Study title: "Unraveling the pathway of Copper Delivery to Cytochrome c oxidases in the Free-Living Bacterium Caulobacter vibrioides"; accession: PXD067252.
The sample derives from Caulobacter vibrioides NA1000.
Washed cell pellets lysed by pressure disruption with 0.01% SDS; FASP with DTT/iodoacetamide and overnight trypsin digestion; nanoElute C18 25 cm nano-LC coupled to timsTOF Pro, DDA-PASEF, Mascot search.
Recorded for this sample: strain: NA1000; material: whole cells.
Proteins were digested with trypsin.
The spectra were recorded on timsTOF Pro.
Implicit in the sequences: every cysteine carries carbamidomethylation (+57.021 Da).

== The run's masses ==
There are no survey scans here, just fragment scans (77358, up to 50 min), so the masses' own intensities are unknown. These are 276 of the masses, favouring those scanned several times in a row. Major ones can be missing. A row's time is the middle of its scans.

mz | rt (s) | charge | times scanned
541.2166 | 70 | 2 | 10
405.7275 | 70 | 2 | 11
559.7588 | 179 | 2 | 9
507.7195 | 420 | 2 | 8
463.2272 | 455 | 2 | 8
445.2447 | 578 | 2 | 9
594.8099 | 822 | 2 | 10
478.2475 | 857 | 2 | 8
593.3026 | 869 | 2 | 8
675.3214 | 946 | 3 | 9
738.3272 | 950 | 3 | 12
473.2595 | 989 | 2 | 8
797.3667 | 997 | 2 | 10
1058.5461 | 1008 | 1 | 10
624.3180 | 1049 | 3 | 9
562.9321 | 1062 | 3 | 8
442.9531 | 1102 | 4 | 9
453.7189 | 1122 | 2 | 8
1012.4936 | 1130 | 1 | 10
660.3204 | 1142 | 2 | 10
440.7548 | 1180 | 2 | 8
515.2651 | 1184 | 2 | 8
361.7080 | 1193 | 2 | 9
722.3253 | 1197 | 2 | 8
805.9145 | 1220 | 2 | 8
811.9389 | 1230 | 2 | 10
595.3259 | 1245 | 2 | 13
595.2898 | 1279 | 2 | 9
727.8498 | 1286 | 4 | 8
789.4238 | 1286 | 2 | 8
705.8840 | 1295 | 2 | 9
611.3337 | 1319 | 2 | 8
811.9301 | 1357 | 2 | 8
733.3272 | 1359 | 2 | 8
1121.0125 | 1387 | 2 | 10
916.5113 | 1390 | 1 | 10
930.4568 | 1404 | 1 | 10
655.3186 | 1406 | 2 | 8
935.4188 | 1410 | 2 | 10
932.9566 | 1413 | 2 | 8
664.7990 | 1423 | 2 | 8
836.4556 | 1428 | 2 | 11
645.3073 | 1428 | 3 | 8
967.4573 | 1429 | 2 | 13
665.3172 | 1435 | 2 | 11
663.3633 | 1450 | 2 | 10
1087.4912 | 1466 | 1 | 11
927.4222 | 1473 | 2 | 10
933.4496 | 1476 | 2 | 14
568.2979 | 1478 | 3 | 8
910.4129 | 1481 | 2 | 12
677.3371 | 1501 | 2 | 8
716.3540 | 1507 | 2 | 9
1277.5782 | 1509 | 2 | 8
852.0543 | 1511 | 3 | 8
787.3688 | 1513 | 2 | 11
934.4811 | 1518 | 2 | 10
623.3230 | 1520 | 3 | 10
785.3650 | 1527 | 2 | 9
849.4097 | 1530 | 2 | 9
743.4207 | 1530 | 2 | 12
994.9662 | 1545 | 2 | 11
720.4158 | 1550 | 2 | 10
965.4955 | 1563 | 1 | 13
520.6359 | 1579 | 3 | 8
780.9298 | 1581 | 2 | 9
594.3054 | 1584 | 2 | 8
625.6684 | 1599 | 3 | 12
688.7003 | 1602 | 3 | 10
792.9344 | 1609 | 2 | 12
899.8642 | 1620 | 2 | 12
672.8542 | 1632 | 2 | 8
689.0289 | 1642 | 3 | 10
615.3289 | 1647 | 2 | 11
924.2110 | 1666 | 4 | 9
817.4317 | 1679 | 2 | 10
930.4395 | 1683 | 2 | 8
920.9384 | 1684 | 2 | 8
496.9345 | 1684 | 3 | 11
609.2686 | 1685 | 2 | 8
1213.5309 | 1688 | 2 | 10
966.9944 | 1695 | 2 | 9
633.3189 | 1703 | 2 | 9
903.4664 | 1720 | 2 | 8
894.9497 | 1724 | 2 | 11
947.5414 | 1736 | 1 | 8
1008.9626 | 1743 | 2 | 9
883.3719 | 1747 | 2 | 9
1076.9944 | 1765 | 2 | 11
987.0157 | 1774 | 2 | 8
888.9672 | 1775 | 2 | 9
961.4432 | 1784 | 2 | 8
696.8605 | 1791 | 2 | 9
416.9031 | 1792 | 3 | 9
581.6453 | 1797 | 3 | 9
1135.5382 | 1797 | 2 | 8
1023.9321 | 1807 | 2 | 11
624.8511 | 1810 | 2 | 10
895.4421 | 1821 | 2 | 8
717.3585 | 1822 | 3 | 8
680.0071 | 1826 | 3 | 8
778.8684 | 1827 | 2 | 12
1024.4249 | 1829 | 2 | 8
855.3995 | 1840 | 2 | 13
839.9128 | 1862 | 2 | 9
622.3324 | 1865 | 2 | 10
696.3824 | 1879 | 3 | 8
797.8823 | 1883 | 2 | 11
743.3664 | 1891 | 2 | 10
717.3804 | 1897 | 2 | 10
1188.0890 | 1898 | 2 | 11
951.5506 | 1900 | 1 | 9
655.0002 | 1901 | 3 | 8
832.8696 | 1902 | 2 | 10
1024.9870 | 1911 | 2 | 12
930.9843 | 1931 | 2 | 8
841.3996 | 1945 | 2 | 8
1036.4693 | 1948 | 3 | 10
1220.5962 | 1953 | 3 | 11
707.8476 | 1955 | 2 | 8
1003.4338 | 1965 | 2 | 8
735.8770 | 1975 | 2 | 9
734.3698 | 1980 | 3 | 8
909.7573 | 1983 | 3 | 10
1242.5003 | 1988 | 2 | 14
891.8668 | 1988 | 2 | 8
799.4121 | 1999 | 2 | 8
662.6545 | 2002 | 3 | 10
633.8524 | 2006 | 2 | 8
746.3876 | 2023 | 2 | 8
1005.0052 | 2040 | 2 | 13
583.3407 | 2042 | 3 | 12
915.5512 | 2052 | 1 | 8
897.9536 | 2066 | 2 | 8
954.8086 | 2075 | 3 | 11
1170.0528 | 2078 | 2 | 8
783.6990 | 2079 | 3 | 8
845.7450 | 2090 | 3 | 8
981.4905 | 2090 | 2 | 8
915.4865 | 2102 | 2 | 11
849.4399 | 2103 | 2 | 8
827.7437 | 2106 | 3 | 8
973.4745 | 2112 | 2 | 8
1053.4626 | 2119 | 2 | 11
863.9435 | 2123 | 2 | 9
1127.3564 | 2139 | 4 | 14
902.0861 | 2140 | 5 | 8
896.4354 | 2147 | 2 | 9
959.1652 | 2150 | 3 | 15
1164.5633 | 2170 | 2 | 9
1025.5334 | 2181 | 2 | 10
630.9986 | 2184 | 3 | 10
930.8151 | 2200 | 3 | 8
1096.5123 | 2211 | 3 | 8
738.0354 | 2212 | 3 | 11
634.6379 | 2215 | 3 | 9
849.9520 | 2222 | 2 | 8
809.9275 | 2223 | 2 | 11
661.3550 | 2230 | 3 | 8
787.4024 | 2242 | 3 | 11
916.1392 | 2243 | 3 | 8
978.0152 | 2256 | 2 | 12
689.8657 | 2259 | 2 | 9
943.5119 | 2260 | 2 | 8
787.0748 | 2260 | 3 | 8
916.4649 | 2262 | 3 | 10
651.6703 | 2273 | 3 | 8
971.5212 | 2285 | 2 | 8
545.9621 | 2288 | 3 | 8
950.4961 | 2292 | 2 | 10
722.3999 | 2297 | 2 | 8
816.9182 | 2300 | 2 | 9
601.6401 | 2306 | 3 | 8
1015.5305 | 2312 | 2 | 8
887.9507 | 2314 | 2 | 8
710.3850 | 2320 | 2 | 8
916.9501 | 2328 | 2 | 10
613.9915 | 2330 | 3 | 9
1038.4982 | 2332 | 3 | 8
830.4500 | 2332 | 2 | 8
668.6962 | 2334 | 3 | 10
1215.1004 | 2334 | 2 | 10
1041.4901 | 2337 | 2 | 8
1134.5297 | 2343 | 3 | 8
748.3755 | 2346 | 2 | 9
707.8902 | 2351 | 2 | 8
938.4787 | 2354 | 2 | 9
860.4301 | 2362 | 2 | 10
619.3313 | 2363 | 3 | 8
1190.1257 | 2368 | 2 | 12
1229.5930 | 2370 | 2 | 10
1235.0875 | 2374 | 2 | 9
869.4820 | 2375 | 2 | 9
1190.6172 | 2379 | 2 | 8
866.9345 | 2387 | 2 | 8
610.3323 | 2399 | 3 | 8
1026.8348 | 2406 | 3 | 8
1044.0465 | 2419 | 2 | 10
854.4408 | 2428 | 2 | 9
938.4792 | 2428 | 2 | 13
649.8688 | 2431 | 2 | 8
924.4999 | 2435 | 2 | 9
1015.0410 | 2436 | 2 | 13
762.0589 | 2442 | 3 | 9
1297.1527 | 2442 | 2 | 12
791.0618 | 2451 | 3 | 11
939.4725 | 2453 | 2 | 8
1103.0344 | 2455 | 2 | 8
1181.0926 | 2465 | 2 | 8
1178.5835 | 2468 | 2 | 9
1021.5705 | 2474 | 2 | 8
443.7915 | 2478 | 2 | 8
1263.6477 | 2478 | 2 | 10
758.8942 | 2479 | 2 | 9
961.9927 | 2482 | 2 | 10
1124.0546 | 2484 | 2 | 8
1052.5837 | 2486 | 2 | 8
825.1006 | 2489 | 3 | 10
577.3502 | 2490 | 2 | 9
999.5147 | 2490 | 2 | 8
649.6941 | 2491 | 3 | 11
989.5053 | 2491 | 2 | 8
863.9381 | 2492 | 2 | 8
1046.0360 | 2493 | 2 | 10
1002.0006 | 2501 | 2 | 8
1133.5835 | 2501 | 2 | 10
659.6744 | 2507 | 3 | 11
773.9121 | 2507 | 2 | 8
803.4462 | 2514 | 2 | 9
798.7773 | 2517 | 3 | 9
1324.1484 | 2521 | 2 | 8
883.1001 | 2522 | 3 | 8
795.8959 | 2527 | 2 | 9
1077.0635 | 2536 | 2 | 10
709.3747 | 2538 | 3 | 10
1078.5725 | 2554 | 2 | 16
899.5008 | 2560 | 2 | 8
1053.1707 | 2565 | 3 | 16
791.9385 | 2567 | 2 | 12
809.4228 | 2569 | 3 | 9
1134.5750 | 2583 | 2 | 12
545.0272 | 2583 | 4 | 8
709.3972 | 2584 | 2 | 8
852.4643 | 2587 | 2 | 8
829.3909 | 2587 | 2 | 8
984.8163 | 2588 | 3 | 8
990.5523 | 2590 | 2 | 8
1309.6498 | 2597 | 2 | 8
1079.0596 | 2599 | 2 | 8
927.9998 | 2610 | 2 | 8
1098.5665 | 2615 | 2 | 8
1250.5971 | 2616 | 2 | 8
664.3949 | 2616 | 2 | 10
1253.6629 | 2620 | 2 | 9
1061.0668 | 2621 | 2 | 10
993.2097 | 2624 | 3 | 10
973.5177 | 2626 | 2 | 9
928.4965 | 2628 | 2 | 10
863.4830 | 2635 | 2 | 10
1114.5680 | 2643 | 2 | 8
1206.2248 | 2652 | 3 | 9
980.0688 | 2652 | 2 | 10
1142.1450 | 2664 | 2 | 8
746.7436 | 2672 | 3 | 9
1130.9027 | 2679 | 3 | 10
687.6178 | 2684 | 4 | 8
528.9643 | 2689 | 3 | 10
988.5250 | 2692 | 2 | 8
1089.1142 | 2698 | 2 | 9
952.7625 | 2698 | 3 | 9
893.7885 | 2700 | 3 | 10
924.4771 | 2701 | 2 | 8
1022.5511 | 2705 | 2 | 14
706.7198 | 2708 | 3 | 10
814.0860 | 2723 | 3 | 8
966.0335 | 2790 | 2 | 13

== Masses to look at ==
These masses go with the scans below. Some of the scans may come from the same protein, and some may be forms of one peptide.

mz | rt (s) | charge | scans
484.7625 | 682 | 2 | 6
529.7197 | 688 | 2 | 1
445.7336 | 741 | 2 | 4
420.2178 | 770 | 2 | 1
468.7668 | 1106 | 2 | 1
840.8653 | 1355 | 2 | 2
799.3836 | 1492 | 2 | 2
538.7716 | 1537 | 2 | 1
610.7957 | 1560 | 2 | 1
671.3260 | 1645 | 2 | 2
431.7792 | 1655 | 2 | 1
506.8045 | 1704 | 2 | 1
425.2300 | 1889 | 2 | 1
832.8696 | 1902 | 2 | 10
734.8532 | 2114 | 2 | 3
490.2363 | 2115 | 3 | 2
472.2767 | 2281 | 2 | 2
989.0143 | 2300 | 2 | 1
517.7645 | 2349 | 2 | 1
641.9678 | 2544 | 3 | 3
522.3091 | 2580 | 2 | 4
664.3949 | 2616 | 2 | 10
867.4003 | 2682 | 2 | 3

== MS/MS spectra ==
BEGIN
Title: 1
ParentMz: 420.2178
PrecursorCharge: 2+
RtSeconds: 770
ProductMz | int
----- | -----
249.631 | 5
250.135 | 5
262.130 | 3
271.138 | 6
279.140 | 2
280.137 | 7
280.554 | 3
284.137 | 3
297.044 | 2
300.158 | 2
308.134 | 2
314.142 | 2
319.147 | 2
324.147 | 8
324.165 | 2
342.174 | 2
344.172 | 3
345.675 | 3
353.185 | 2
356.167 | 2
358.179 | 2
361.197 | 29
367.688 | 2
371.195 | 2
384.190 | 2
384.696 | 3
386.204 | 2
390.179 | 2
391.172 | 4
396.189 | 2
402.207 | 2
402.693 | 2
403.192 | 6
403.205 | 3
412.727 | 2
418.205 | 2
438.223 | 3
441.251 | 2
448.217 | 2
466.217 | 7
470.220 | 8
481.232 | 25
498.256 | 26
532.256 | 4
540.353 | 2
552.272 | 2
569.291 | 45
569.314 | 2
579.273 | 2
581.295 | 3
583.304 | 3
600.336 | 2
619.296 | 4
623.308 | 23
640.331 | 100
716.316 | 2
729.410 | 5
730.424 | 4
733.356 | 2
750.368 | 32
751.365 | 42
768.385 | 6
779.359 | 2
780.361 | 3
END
Possible peptides:
1. AQAAHWR (confidence 0.99)
From: Methyl-accepting chemotaxis protein McpM (CC_2317, Q9A5Y0)
Fragment assignments: 361.197 = y2, 498.256 = y3, 569.291 = y4, 640.331 = y5, 768.385 = y6, 384.696 = y6(2+), 271.138 = b3, 342.174 = b4, 344.172 = y2-NH3, 481.232 = y3-NH3, 552.272 = y4-NH3, 623.308 = y5-NH3, 751.365 = y6-NH3, 324.165 = b4-H2O, 280.137 = AAH internal, 466.217 = AAHW internal

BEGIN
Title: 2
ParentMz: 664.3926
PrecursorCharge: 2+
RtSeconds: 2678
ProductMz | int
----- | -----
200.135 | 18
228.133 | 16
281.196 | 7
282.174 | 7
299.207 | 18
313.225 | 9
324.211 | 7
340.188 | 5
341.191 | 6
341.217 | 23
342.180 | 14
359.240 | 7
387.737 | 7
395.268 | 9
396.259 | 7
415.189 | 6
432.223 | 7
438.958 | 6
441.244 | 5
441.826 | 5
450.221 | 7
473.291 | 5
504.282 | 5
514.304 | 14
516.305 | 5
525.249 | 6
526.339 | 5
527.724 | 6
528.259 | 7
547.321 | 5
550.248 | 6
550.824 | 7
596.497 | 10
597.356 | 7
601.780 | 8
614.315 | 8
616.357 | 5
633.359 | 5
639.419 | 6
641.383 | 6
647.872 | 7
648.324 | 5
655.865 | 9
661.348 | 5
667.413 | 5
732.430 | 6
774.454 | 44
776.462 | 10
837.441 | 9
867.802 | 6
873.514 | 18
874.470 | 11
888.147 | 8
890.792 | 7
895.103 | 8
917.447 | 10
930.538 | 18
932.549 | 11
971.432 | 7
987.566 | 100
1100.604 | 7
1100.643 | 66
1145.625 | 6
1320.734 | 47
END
Possible peptides:
1. NILGGVIFREPI (confidence 0.99)
From: Isocitrate dehydrogenase [NADP] (CCNA_02607, A0A0H3C9I5)
Fragment assignments: 514.304 = y4, 774.454 = y6, 873.514 = y7, 930.538 = y8, 987.566 = y9, 1100.643 = y10, 550.824 = y10(2+), 228.133 = b2, 341.217 = b3, 667.413 = b7, 340.188 = y3-H2O, 313.225 = a3, 639.419 = a7, 655.865 = p-NH3(2+)

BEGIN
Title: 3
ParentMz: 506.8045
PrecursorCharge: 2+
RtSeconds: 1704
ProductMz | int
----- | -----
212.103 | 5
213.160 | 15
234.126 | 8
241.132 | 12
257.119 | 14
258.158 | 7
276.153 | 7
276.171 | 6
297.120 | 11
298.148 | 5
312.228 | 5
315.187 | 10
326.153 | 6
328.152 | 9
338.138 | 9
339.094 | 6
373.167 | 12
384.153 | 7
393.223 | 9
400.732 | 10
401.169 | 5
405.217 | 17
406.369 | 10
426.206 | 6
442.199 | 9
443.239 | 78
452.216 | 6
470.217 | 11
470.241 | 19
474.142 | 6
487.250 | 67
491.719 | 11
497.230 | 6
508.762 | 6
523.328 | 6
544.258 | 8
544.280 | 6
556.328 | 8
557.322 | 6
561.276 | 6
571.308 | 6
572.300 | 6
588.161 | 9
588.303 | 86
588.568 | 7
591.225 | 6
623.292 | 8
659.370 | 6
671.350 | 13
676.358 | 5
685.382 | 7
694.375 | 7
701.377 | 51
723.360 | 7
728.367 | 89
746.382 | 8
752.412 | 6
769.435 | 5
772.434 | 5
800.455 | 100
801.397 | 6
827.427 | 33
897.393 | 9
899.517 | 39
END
Possible peptides:
1. IVVLTPNEK (confidence 0.99)
From: Cation/multidrug efflux pump acrB4 (acrB4, A0A0H3C9A9)
Fragment assignments: 276.153 = y2, 487.250 = y4, 588.303 = y5, 701.377 = y6, 800.455 = y7, 400.732 = y7(2+), 899.517 = y8, 213.160 = b2, 312.228 = b3, 373.167 = y3-NH3, 470.217 = y4-NH3, 212.103 = PN internal

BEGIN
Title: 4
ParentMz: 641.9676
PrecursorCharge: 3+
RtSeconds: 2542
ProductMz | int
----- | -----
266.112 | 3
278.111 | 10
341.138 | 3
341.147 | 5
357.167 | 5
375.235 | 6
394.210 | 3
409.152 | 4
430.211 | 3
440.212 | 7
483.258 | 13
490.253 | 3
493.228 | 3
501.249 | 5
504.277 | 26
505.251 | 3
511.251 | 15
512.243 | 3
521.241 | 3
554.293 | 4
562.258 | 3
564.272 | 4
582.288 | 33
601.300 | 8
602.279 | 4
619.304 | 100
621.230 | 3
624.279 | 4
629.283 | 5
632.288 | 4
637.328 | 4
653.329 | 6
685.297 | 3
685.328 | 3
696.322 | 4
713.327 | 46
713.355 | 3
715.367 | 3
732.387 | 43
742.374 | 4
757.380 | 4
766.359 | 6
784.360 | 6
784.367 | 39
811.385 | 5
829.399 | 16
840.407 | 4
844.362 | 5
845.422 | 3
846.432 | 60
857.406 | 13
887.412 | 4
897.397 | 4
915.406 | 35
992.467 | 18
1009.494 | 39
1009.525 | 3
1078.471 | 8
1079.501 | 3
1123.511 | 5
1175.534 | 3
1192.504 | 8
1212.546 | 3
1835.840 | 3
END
Possible peptides:
1. APDAGVAMAMYNLDESIR (confidence 0.99)
From: Isocitrate dehydrogenase [NADP] (CCNA_02607, A0A0H3C9I5)
Fragment assignments: 375.235 = y3, 504.277 = y4, 619.304 = y5, 732.387 = y6, 846.432 = y7, 1009.494 = y8, 505.251 = y8(2+), 511.251 = b6, 582.288 = b7, 713.327 = b8, 784.367 = b9, 915.406 = b10, 1078.471 = b11, 1192.504 = b12, 602.279 = y5-NH3, 715.367 = y6-NH3, 829.399 = y7-NH3, 992.467 = y8-NH3, 1123.511 = y9-NH3, 562.258 = y9-NH3(2+), 1835.840 = y17-NH3, 266.112 = b3-H2O, 564.272 = b7-H2O, 766.359 = b9-H2O, 897.397 = b10-H2O, 483.258 = a6, 554.293 = a7, 887.412 = a10, 278.111 = YN internal, 341.147 = PDAG internal, 409.152 = MYN internal, 440.212 = PDAGV internal

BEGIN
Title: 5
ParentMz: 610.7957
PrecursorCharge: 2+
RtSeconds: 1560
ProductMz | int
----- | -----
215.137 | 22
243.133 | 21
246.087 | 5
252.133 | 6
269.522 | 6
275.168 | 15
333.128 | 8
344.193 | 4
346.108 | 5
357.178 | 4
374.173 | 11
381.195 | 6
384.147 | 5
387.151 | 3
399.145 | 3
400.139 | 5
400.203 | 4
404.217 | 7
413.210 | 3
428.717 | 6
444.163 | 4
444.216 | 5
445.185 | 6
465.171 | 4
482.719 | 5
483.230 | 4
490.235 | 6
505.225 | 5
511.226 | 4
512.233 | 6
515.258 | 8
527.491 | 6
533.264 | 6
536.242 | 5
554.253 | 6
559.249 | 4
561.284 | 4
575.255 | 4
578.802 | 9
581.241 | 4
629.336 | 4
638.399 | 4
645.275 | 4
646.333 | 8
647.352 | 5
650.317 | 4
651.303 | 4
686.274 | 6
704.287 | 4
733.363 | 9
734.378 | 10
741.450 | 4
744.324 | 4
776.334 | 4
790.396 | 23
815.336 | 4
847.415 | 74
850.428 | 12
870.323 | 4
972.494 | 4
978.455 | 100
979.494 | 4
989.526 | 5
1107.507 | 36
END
Possible peptides:
1. IEMGGSIEEAGK (confidence 0.99)
From: Cation/multidrug efflux pump acrB4 (acrB4, A0A0H3C9A9)
Fragment assignments: 275.168 = y3, 404.217 = y4, 533.264 = y5, 646.333 = y6, 733.363 = y7, 790.396 = y8, 847.415 = y9, 978.455 = y10, 1107.507 = y11, 554.253 = y11(2+), 243.133 = b2, 374.173 = b3, 575.255 = b6, 215.137 = a2, 387.151 = EEAG internal

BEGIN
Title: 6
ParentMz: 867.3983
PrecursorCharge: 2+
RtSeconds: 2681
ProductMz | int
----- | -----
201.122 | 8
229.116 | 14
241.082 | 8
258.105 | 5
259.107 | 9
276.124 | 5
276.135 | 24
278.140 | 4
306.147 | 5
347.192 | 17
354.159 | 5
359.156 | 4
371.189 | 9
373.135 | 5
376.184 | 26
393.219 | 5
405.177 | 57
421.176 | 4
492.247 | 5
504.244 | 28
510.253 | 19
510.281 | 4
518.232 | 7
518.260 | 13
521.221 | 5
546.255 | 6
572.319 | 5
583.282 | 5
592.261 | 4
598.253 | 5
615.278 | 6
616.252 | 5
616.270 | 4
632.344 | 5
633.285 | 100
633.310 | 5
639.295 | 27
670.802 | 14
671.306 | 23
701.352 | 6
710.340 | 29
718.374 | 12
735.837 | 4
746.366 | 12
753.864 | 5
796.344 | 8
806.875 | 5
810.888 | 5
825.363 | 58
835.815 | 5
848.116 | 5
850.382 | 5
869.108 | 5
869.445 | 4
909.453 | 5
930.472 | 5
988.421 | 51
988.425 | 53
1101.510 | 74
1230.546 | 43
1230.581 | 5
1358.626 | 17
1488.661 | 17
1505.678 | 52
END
Possible peptides:
1. DIFQEIYDAEYAEK (confidence 0.99)
From: Isocitrate dehydrogenase [NADP] (CCNA_02607, A0A0H3C9I5)
Fragment assignments: 347.192 = y3, 510.253 = y4, 639.295 = y5, 710.340 = y6, 825.363 = y7, 988.425 = y8, 1101.510 = y9, 1230.546 = y10, 1358.626 = y11, 1505.678 = y12, 229.116 = b2, 376.184 = b3, 504.244 = b4, 633.285 = b5, 746.366 = b6, 909.453 = b7, 492.247 = y4-H2O, 670.802 = y11-H2O(2+), 671.306 = y11-NH3(2+), 1488.661 = y12-NH3, 615.278 = b5-H2O, 616.270 = b5-NH3, 201.122 = a2, 718.374 = a6, 276.135 = FQ internal, 371.189 = QEI internal, 405.177 = FQE internal, 518.260 = IFQE internal, 521.221 = EIYD internal

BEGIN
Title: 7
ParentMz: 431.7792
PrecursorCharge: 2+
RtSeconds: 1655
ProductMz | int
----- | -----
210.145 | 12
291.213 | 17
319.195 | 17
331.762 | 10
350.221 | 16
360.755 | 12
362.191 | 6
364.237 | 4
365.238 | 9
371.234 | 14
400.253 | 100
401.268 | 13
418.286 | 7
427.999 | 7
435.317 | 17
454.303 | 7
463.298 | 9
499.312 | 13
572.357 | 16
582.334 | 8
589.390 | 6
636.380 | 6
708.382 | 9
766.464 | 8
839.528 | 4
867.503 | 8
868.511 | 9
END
Possible peptides:
1. LLHVPGVK (confidence 0.90)
From: Cation/multidrug efflux pump acrB4 (acrB4, A0A0H3C9A9)
Fragment assignments: 400.253 = y4, 636.380 = y6, 364.237 = b3, 463.298 = b4, 350.221 = LHV internal

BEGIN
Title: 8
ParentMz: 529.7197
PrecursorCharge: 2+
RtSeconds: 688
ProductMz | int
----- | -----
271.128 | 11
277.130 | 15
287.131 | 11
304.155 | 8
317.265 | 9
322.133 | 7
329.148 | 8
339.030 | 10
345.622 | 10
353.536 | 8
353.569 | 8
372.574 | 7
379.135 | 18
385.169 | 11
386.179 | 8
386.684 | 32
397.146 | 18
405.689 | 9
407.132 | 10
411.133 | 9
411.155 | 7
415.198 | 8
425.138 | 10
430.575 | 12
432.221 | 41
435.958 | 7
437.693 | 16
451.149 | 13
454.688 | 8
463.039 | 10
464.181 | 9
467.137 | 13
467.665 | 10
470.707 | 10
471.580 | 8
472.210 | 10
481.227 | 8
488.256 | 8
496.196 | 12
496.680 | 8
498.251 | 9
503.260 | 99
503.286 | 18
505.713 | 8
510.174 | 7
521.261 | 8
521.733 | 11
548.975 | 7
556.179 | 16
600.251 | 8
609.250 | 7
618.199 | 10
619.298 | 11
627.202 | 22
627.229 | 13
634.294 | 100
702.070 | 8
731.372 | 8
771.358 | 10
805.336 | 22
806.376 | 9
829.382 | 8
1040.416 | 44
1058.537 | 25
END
Possible peptides:
1. DDGHMAGAER (confidence 0.99)
From: Methyl-accepting chemotaxis protein McpM (CC_2317, Q9A5Y0)
Fragment assignments: 432.221 = y4, 503.260 = y5, 634.294 = y6, 771.358 = y7, 386.179 = y7(2+), 472.210 = y9(2+), 425.138 = b4, 556.179 = b5, 627.229 = b6, 287.131 = y2-NH3, 415.198 = y4-NH3, 405.689 = y8-H2O(2+), 407.132 = b4-H2O, 397.146 = a4, 329.148 = AGAE internal

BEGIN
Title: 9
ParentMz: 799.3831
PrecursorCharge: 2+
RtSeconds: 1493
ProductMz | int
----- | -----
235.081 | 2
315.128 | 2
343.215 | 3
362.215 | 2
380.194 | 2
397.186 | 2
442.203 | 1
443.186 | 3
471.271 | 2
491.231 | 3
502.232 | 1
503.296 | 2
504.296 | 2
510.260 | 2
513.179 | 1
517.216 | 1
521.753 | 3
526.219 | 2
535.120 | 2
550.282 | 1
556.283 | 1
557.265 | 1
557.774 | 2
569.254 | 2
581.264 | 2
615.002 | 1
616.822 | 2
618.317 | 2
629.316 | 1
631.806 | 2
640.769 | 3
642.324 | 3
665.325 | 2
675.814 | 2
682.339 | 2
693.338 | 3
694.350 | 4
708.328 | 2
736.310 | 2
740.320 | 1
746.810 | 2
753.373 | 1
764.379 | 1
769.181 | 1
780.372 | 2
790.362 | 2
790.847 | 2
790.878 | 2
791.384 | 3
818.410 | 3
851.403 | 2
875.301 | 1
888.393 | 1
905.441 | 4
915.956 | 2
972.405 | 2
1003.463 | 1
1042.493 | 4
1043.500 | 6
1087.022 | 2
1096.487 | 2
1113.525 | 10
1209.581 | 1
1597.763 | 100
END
Possible peptides:
1. AGADGIAHSAEDLSQR (confidence 0.99)
From: Methyl-accepting chemotaxis protein McpM (CC_2317, Q9A5Y0)
Fragment assignments: 503.296 = y4, 618.317 = y5, 818.410 = y7, 905.441 = y8, 1042.493 = y9, 521.753 = y9(2+), 1113.525 = y10, 557.265 = y10(2+), 642.324 = y12(2+), 315.128 = b4, 556.283 = b7, 693.338 = b8, 780.372 = b9, 851.403 = b10, 888.393 = y8-NH3, 1096.487 = y10-NH3, 1209.581 = y11-NH3, 790.362 = p-H2O(2+), 790.878 = p-NH3(2+), 1597.763 = p, 791.384 = p-NH3(2+)+i, 1043.500 = y9+i

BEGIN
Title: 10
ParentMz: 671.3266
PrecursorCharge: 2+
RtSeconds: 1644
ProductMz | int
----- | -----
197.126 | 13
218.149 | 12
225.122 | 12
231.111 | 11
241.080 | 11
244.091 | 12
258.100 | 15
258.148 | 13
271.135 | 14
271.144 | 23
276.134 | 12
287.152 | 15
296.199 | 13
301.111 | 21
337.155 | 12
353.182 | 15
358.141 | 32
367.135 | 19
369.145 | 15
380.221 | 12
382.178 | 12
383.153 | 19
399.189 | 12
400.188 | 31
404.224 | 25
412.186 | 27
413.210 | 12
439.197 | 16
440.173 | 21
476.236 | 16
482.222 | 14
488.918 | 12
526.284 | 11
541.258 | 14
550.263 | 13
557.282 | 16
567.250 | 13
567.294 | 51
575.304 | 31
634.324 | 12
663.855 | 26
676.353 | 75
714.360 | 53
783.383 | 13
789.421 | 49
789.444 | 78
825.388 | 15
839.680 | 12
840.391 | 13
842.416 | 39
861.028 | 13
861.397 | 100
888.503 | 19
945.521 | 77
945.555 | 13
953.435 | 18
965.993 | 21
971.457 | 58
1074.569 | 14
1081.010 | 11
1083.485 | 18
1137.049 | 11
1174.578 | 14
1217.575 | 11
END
Possible peptides:
1. ELQEQFYQTR (confidence 0.99)
From: Cation/multidrug efflux pump acrB4 (acrB4, A0A0H3C9A9)
Fragment assignments: 404.224 = y3, 567.294 = y4, 714.360 = y5, 842.416 = y6, 971.457 = y7, 550.263 = y8(2+), 825.388 = y6-NH3, 953.435 = y7-H2O, 541.258 = y8-H2O(2+), 225.122 = b2-H2O, 353.182 = b3-H2O, 482.222 = b4-H2O, 439.197 = QFY internal

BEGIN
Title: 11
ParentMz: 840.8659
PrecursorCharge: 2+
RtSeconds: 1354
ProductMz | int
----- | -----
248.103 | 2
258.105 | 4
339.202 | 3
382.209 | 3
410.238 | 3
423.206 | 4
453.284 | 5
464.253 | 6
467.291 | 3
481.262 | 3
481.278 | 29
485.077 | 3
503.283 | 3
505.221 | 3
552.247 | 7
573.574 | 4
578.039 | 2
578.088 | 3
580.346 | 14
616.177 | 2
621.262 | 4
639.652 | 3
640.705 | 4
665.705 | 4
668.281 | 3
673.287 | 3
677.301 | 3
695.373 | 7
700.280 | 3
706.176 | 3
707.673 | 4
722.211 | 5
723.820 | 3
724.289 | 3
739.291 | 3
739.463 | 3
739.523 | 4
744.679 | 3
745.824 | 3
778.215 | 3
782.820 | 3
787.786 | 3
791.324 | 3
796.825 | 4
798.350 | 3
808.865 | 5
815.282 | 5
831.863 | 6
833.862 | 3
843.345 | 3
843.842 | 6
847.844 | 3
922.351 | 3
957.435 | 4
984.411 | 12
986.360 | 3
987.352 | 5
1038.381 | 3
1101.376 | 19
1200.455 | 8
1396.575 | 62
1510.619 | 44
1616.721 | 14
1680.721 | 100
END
Possible peptides:
1. VANPVVDM(+15.99)DGDEM(+15.99)TR (confidence 0.99)
From: Isocitrate dehydrogenase [NADP] (CCNA_02607, A0A0H3C9I5)
Fragment assignments: 423.206 = y3, 552.247 = y4, 724.289 = y6, 986.360 = y8, 1101.376 = y9, 1200.455 = y10, 1396.575 = y12, 1510.619 = y13, 791.324 = y14(2+), 382.209 = b4, 481.278 = b5, 580.346 = b6, 695.373 = b7, 957.435 = b9, 782.820 = y14-NH3(2+), 464.253 = b5-NH3, 453.284 = a5, 808.865 = p-CH4SO(2+), 831.863 = p-H2O(2+), 1680.721 = p, 410.238 = NPVV internal, 673.287 = PVVDM(+15.99)D internal

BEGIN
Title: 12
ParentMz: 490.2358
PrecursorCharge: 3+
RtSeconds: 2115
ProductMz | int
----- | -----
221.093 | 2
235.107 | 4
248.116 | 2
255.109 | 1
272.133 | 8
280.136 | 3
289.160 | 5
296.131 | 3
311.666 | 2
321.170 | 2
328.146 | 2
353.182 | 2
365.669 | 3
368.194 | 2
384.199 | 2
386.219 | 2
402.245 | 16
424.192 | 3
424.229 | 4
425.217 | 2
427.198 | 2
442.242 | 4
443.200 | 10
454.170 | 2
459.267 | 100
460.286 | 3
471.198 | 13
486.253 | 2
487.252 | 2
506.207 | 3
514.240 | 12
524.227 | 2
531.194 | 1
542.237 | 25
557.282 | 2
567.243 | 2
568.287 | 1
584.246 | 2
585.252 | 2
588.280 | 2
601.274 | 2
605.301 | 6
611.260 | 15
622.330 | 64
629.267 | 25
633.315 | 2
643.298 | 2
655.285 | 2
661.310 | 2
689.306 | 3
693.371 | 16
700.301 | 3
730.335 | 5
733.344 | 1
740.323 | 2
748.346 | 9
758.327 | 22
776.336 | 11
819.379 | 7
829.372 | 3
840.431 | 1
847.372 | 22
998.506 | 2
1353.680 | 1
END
Possible peptides:
1. DFAHASFAYGLNR (confidence 0.99)
From: Isocitrate dehydrogenase [NADP] (CCNA_02607, A0A0H3C9I5)
Fragment assignments: 289.160 = y2, 402.245 = y3, 459.267 = y4, 622.330 = y5, 311.666 = y5(2+), 693.371 = y6, 840.431 = y7, 998.506 = y9, 568.287 = y10(2+), 1353.680 = y12, 471.198 = b4, 542.237 = b5, 629.267 = b6, 776.336 = b7, 847.372 = b8, 424.192 = b8(2+), 272.133 = y2-NH3, 442.242 = y4-NH3, 605.301 = y5-NH3, 524.227 = b5-H2O, 611.260 = b6-H2O, 758.327 = b7-H2O, 829.372 = b8-H2O, 235.107 = a2, 443.200 = a4, 514.240 = a5, 601.274 = a6, 748.346 = a7, 819.379 = a8, 221.093 = YG internal

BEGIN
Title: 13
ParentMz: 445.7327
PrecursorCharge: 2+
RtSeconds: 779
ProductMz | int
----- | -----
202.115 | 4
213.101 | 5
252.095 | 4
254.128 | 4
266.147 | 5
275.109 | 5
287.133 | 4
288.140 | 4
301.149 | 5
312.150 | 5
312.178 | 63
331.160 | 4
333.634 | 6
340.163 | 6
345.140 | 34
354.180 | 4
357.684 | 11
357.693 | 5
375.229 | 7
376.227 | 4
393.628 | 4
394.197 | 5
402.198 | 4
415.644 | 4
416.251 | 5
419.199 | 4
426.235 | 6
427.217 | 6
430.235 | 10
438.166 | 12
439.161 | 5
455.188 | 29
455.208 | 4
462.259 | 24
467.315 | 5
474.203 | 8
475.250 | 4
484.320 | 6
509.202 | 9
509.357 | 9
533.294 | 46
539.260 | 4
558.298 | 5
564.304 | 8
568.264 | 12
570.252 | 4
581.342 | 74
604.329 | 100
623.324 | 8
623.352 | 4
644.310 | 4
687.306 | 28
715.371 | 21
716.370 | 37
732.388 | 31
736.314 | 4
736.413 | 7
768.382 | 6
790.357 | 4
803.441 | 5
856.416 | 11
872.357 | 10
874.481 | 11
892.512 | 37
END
Possible peptides:
1. SAQAASDIK (confidence 0.99)
From: Methyl-accepting chemotaxis protein McpM (CC_2317, Q9A5Y0)
Fragment assignments: 375.229 = y3, 462.259 = y4, 533.294 = y5, 604.329 = y6, 732.388 = y7, 803.441 = y8, 287.133 = b3, 715.371 = y7-NH3, 357.693 = y7-H2O(2+), 340.163 = b4-H2O, 345.140 = AASD internal

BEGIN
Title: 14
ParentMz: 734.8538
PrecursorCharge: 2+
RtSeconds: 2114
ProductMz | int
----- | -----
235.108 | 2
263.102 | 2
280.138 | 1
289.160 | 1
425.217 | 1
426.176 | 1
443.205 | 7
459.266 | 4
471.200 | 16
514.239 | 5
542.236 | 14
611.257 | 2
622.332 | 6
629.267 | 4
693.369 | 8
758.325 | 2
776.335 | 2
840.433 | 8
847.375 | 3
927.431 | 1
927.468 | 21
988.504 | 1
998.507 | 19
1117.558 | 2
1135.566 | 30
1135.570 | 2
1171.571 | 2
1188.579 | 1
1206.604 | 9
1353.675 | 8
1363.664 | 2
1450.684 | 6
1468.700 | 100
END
The same neutral mass as scan 12, at another charge and at about the same time. Shared peaks include that scan's b8, y2, y4, y5, y6, y7, y9 and y12.
Possible peptides:
1. DFAHASFAYGLNR (confidence 0.99)
From: Isocitrate dehydrogenase [NADP] (CCNA_02607, A0A0H3C9I5)
Fragment assignments: 289.160 = y2, 459.266 = y4, 622.332 = y5, 693.369 = y6, 840.433 = y7, 927.468 = y8, 998.507 = y9, 1135.566 = y10, 1206.604 = y11, 1353.675 = y12, 263.102 = b2, 471.200 = b4, 542.236 = b5, 629.267 = b6, 776.335 = b7, 847.375 = b8, 1117.558 = y10-H2O, 611.257 = b6-H2O, 758.325 = b7-H2O, 235.108 = a2, 443.205 = a4, 514.239 = a5, 1468.700 = p, 280.138 = AHA internal

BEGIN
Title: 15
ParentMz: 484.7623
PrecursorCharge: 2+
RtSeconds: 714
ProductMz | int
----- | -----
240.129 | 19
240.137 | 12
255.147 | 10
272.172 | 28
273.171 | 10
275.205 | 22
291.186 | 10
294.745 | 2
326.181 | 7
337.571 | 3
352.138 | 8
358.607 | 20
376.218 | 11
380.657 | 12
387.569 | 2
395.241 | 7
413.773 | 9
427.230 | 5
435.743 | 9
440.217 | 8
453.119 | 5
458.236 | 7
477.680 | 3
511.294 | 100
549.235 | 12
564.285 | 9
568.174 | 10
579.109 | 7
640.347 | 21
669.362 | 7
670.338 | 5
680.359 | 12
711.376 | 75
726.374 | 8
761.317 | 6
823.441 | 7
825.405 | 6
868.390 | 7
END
Possible peptides:
1. EKAEPAAPR (confidence 0.99)
From: DNA translocase FtsK (ftsK, Q9A262)
Fragment assignments: 272.172 = y2, 511.294 = y5, 640.347 = y6, 711.376 = y7, 255.147 = y2-NH3, 326.181 = y3-NH3, 240.137 = b2-H2O, 440.217 = b4-H2O

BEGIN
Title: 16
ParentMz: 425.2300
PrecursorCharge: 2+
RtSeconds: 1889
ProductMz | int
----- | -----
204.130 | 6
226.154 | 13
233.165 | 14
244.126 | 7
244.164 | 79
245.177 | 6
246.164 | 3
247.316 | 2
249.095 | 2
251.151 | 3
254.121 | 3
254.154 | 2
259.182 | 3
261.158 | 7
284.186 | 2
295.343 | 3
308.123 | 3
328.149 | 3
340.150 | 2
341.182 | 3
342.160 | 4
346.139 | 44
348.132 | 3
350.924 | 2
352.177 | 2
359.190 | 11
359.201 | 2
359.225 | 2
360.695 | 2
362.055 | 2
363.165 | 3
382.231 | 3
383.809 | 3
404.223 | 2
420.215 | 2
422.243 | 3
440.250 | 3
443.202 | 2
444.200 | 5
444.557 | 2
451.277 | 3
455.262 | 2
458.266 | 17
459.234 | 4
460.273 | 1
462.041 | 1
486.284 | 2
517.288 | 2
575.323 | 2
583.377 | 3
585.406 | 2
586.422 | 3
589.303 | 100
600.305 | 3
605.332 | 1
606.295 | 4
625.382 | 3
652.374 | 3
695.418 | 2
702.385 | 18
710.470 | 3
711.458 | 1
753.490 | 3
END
Possible peptides:
1. FIMVDPK (confidence 0.99)
From: DNA translocase FtsK (ftsK, Q9A262)
Fragment assignments: 244.164 = y2, 359.190 = y3, 458.266 = y4, 589.303 = y5, 702.385 = y6, 261.158 = b2, 606.295 = b5, 226.154 = y2-H2O, 341.182 = y3-H2O, 342.160 = y3-NH3, 440.250 = y4-H2O, 233.165 = a2

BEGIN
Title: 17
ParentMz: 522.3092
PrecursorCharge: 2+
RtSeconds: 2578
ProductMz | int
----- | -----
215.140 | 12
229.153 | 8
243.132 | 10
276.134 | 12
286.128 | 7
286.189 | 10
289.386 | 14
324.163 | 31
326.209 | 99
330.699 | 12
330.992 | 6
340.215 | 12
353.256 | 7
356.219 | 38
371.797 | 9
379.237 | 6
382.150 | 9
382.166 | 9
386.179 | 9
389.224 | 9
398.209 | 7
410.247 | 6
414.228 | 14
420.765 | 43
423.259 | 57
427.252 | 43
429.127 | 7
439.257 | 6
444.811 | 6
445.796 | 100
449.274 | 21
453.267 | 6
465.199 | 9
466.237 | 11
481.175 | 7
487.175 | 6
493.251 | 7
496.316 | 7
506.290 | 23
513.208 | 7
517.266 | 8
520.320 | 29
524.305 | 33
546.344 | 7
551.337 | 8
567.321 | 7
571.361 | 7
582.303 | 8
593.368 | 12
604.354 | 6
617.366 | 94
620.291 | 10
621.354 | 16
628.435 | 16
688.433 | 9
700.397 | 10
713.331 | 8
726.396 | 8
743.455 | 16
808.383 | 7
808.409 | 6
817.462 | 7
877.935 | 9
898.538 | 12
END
Possible peptides:
1. EILAPPPPPL (confidence 0.99)
From: a variant or close relative of DNA translocase FtsK (ftsK, Q9A262)
Fragment assignments: 229.153 = y2, 326.209 = y3, 423.259 = y4, 520.320 = y5, 617.366 = y6, 243.132 = b2, 356.219 = b3, 427.252 = b4, 524.305 = b5, 621.354 = b6, 506.290 = b5-H2O, 700.397 = b7-H2O, 215.140 = a2, 593.368 = a6

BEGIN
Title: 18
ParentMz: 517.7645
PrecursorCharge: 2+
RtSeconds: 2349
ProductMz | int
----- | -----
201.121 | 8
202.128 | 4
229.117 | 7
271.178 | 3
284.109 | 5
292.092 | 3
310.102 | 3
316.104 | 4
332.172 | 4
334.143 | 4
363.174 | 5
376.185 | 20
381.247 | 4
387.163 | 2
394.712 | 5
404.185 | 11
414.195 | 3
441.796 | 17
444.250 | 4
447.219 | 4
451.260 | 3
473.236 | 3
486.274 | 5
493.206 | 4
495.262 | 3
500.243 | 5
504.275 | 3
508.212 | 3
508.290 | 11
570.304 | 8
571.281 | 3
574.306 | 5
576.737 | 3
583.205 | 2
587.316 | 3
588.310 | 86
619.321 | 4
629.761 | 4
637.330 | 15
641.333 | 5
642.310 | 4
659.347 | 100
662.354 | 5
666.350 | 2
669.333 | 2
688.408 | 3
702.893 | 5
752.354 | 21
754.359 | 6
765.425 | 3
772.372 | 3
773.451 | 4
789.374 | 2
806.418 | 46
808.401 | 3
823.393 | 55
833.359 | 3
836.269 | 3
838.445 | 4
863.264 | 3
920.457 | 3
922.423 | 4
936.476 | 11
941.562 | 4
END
Possible peptides:
1. DLFAALNDR (confidence 0.98)
From: Cation/multidrug efflux pump acrB4 (acrB4, A0A0H3C9A9)
Fragment assignments: 404.185 = y3, 588.310 = y5, 659.347 = y6, 806.418 = y7, 229.117 = b2, 376.185 = b3, 447.219 = b4, 387.163 = y3-NH3, 570.304 = y5-H2O, 571.281 = y5-NH3, 641.333 = y6-H2O, 642.310 = y6-NH3, 789.374 = y7-NH3, 394.712 = y7-H2O(2+), 500.243 = b5-H2O, 201.121 = a2, 414.195 = ALND internal

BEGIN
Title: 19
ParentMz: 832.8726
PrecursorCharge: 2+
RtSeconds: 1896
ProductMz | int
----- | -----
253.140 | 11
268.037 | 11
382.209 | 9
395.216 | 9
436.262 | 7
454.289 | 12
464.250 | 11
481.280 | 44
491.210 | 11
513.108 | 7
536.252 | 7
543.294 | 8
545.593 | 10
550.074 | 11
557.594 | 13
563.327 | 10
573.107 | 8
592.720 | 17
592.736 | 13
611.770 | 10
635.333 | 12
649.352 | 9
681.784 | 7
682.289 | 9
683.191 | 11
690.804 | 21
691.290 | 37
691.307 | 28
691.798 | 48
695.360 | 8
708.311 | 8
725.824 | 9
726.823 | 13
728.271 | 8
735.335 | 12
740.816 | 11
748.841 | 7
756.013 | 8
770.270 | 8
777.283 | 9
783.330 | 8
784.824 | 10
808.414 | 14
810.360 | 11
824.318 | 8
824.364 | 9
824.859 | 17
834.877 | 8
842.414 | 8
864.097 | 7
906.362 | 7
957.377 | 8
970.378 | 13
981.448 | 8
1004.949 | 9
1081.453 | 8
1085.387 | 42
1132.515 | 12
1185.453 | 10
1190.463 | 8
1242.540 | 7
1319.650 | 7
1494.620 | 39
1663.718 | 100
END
Compared with scan 11, this peptide measures about 15.99 Da lighter. Recurring here: that scan's b4, b5 and b7. Moved by the same mass: that scan's y4 to 536.252, y6 to 708.311, y8 to 970.378, y9 to 1085.387, y13 to 1494.620.
Possible peptides:
1. VANPVVDM(+15.99)DGDEMTR (confidence 0.99)
From: Isocitrate dehydrogenase [NADP] (CCNA_02607, A0A0H3C9I5)
Fragment assignments: 536.252 = y4, 708.311 = y6, 970.378 = y8, 1085.387 = y9, 592.736 = y10(2+), 690.804 = y12(2+), 1494.620 = y13, 783.330 = y14(2+), 382.209 = b4, 481.280 = b5, 695.360 = b7, 842.414 = b8, 906.362 = y8-CH4SO, 681.784 = y12-H2O(2+), 682.289 = y12-NH3(2+), 464.250 = b5-NH3, 563.327 = b6-NH3, 824.364 = p-NH3(2+), 691.307 = y12(2+)+i, 824.859 = p-NH3(2+)+i

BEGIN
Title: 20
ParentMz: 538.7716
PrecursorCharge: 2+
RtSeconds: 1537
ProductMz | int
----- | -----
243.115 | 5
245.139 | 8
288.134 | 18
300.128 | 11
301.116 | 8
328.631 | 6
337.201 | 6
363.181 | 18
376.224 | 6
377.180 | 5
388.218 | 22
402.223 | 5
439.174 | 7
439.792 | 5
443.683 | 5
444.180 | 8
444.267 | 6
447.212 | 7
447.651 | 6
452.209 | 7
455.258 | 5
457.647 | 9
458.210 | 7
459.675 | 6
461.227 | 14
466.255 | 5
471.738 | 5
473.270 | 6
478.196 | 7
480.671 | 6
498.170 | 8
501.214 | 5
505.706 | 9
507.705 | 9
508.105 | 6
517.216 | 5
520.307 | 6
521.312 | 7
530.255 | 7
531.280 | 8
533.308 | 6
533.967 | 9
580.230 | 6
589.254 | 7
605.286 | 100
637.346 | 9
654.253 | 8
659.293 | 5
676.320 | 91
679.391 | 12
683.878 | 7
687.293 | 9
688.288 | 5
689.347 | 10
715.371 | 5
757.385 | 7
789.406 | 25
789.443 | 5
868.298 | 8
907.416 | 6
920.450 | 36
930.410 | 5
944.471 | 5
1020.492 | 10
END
Possible peptides:
1. GVMLANQGMR (confidence 0.99)
From: Cation/multidrug efflux pump acrB4 (acrB4, A0A0H3C9A9)
Fragment assignments: 363.181 = y3, 605.286 = y5, 676.320 = y6, 789.406 = y7, 920.450 = y8, 288.134 = b3, 659.293 = y6-NH3, 452.209 = y8-NH3(2+), 530.255 = p-NH3(2+), 300.128 = NQG internal

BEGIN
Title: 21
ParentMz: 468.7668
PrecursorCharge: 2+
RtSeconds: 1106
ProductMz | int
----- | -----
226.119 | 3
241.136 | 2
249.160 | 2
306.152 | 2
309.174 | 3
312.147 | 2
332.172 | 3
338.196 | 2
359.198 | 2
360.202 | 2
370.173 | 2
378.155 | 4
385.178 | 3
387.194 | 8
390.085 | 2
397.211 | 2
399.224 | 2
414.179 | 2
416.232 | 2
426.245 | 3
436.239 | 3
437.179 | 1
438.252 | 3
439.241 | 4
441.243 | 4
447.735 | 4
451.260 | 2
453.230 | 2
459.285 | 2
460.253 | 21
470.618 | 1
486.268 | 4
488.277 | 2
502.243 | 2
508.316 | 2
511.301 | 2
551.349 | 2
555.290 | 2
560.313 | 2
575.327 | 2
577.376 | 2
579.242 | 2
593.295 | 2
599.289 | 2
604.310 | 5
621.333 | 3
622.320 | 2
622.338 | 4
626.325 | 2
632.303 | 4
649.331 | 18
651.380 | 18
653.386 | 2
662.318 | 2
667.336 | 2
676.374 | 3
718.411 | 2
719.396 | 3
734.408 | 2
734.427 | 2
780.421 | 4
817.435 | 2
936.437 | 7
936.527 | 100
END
Possible peptides:
1. RETVYLR (confidence 0.98)
From: DNA translocase FtsK (ftsK, Q9A262)
Fragment assignments: 451.260 = y3, 651.380 = y5, 780.421 = y6, 387.194 = b3, 486.268 = b4, 649.331 = b5, 370.173 = b3-NH3, 632.303 = b5-NH3, 359.198 = a3, 621.333 = a5, 460.253 = p-NH3(2+), 936.527 = p

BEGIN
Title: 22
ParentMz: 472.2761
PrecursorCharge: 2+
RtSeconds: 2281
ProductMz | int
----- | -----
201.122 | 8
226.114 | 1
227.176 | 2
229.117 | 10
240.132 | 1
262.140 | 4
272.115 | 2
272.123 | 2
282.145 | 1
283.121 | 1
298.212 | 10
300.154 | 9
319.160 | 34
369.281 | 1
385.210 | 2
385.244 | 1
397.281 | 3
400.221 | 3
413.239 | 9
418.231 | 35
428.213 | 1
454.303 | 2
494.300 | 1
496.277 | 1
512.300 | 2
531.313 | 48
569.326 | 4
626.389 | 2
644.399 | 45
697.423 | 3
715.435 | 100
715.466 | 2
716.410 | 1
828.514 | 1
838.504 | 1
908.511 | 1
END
Possible peptides:
1. DLALLVGDK (confidence 0.99)
From: Isocitrate dehydrogenase [NADP] (CCNA_02607, A0A0H3C9I5)
Fragment assignments: 262.140 = y2, 319.160 = y3, 418.231 = y4, 531.313 = y5, 644.399 = y6, 715.435 = y7, 828.514 = y8, 229.117 = b2, 300.154 = b3, 413.239 = b4, 400.221 = y4-H2O, 626.389 = y6-H2O, 697.423 = y7-H2O, 282.145 = b3-H2O, 201.122 = a2, 385.244 = a4, 227.176 = LL internal, 272.123 = VGD internal, 298.212 = LAL internal, 385.210 = LVGD internal, 397.281 = ALLV internal

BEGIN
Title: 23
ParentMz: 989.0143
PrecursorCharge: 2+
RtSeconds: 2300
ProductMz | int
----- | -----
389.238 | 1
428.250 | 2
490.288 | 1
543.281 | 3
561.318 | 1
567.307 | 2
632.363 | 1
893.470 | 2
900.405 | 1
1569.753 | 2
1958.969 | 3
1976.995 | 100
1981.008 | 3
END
Possible peptides:
1. AKLDN(+0.98)NQDLANFAATLEK (confidence 0.55)
2. AKLDNNQDLANFAATLEK with an M+1 precursor (confidence 0.30)
Either deamidation, or the instrument picked a heavier isotope.
From: a variant or close relative of Isocitrate dehydrogenase [NADP] (CCNA_02607, A0A0H3C9I5)
Fragment assignments, taking the likeliest candidate: 389.238 = y3, 490.288 = y4, 561.318 = y5, 632.363 = y6, 893.470 = y8, 428.250 = b4, 543.281 = b5, 900.405 = b8, 1976.995 = p

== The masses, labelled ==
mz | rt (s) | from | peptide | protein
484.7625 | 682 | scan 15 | EKAEPAAPR | ftsK
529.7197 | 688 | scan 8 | DDGHMAGAER | Methyl-accepting chemotaxis protein McpM (Q9A5Y0)
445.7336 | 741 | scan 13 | SAQAASDIK | Methyl-accepting chemotaxis protein McpM (Q9A5Y0)
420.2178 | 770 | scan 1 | AQAAHWR | Methyl-accepting chemotaxis protein McpM (Q9A5Y0)
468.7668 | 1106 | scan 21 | RETVYLR | ftsK
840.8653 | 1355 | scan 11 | VANPVVDM(+15.99)DGDEM(+15.99)TR | Isocitrate dehydrogenase [NADP] (A0A0H3C9I5)
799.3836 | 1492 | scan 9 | AGADGIAHSAEDLSQR | Methyl-accepting chemotaxis protein McpM (Q9A5Y0)
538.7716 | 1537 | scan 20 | GVMLANQGMR | acrB4
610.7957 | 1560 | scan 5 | IEMGGSIEEAGK | acrB4
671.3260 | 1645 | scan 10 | ELQEQFYQTR | acrB4
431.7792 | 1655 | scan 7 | LLHVPGVK | acrB4
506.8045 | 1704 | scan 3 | IVVLTPNEK | acrB4
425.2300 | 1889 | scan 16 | FIMVDPK | ftsK
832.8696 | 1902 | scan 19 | VANPVVDM(+15.99)DGDEMTR | Isocitrate dehydrogenase [NADP] (A0A0H3C9I5)
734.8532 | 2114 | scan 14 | DFAHASFAYGLNR | Isocitrate dehydrogenase [NADP] (A0A0H3C9I5)
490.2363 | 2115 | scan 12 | DFAHASFAYGLNR | Isocitrate dehydrogenase [NADP] (A0A0H3C9I5)
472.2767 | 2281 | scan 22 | DLALLVGDK | Isocitrate dehydrogenase [NADP] (A0A0H3C9I5)
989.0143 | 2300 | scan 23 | AKLDN(+0.98)NQDLANFAATLEK (uncertain) | a variant or close relative of Isocitrate dehydrogenase [NADP] (A0A0H3C9I5)
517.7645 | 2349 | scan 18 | DLFAALNDR | acrB4
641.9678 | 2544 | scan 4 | APDAGVAMAMYNLDESIR | Isocitrate dehydrogenase [NADP] (A0A0H3C9I5)
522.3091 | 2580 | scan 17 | EILAPPPPPL | a variant or close relative of ftsK
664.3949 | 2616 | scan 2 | NILGGVIFREPI | Isocitrate dehydrogenase [NADP] (A0A0H3C9I5)
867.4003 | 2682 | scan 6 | DIFQEIYDAEYAEK | Isocitrate dehydrogenase [NADP] (A0A0H3C9I5)

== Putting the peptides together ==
- Scans 1, 8, 9 and 13: 4 peptides of Methyl-accepting chemotaxis protein McpM (CC_2317, Q9A5Y0). These scans cover residues 99-115, 285-300 and 416-424 of its 555 residues.
- Scans 2, 4, 6, 11, 12, 14, 19, 22 and 23: 7 peptides of Isocitrate dehydrogenase [NADP] (CCNA_02607, A0A0H3C9I5) or of its close relatives.
- Scans 3, 5, 7, 10, 18 and 20: 6 peptides of Cation/multidrug efflux pump acrB4 (acrB4, A0A0H3C9A9). These scans cover residues 105-114, 168-175, 205-213, 620-628, 687-696 and 843-854 of its 1032 residues.
- Scans 15, 16, 17 and 21: 4 peptides of DNA translocase FtsK (ftsK, Q9A262) or of its close relatives.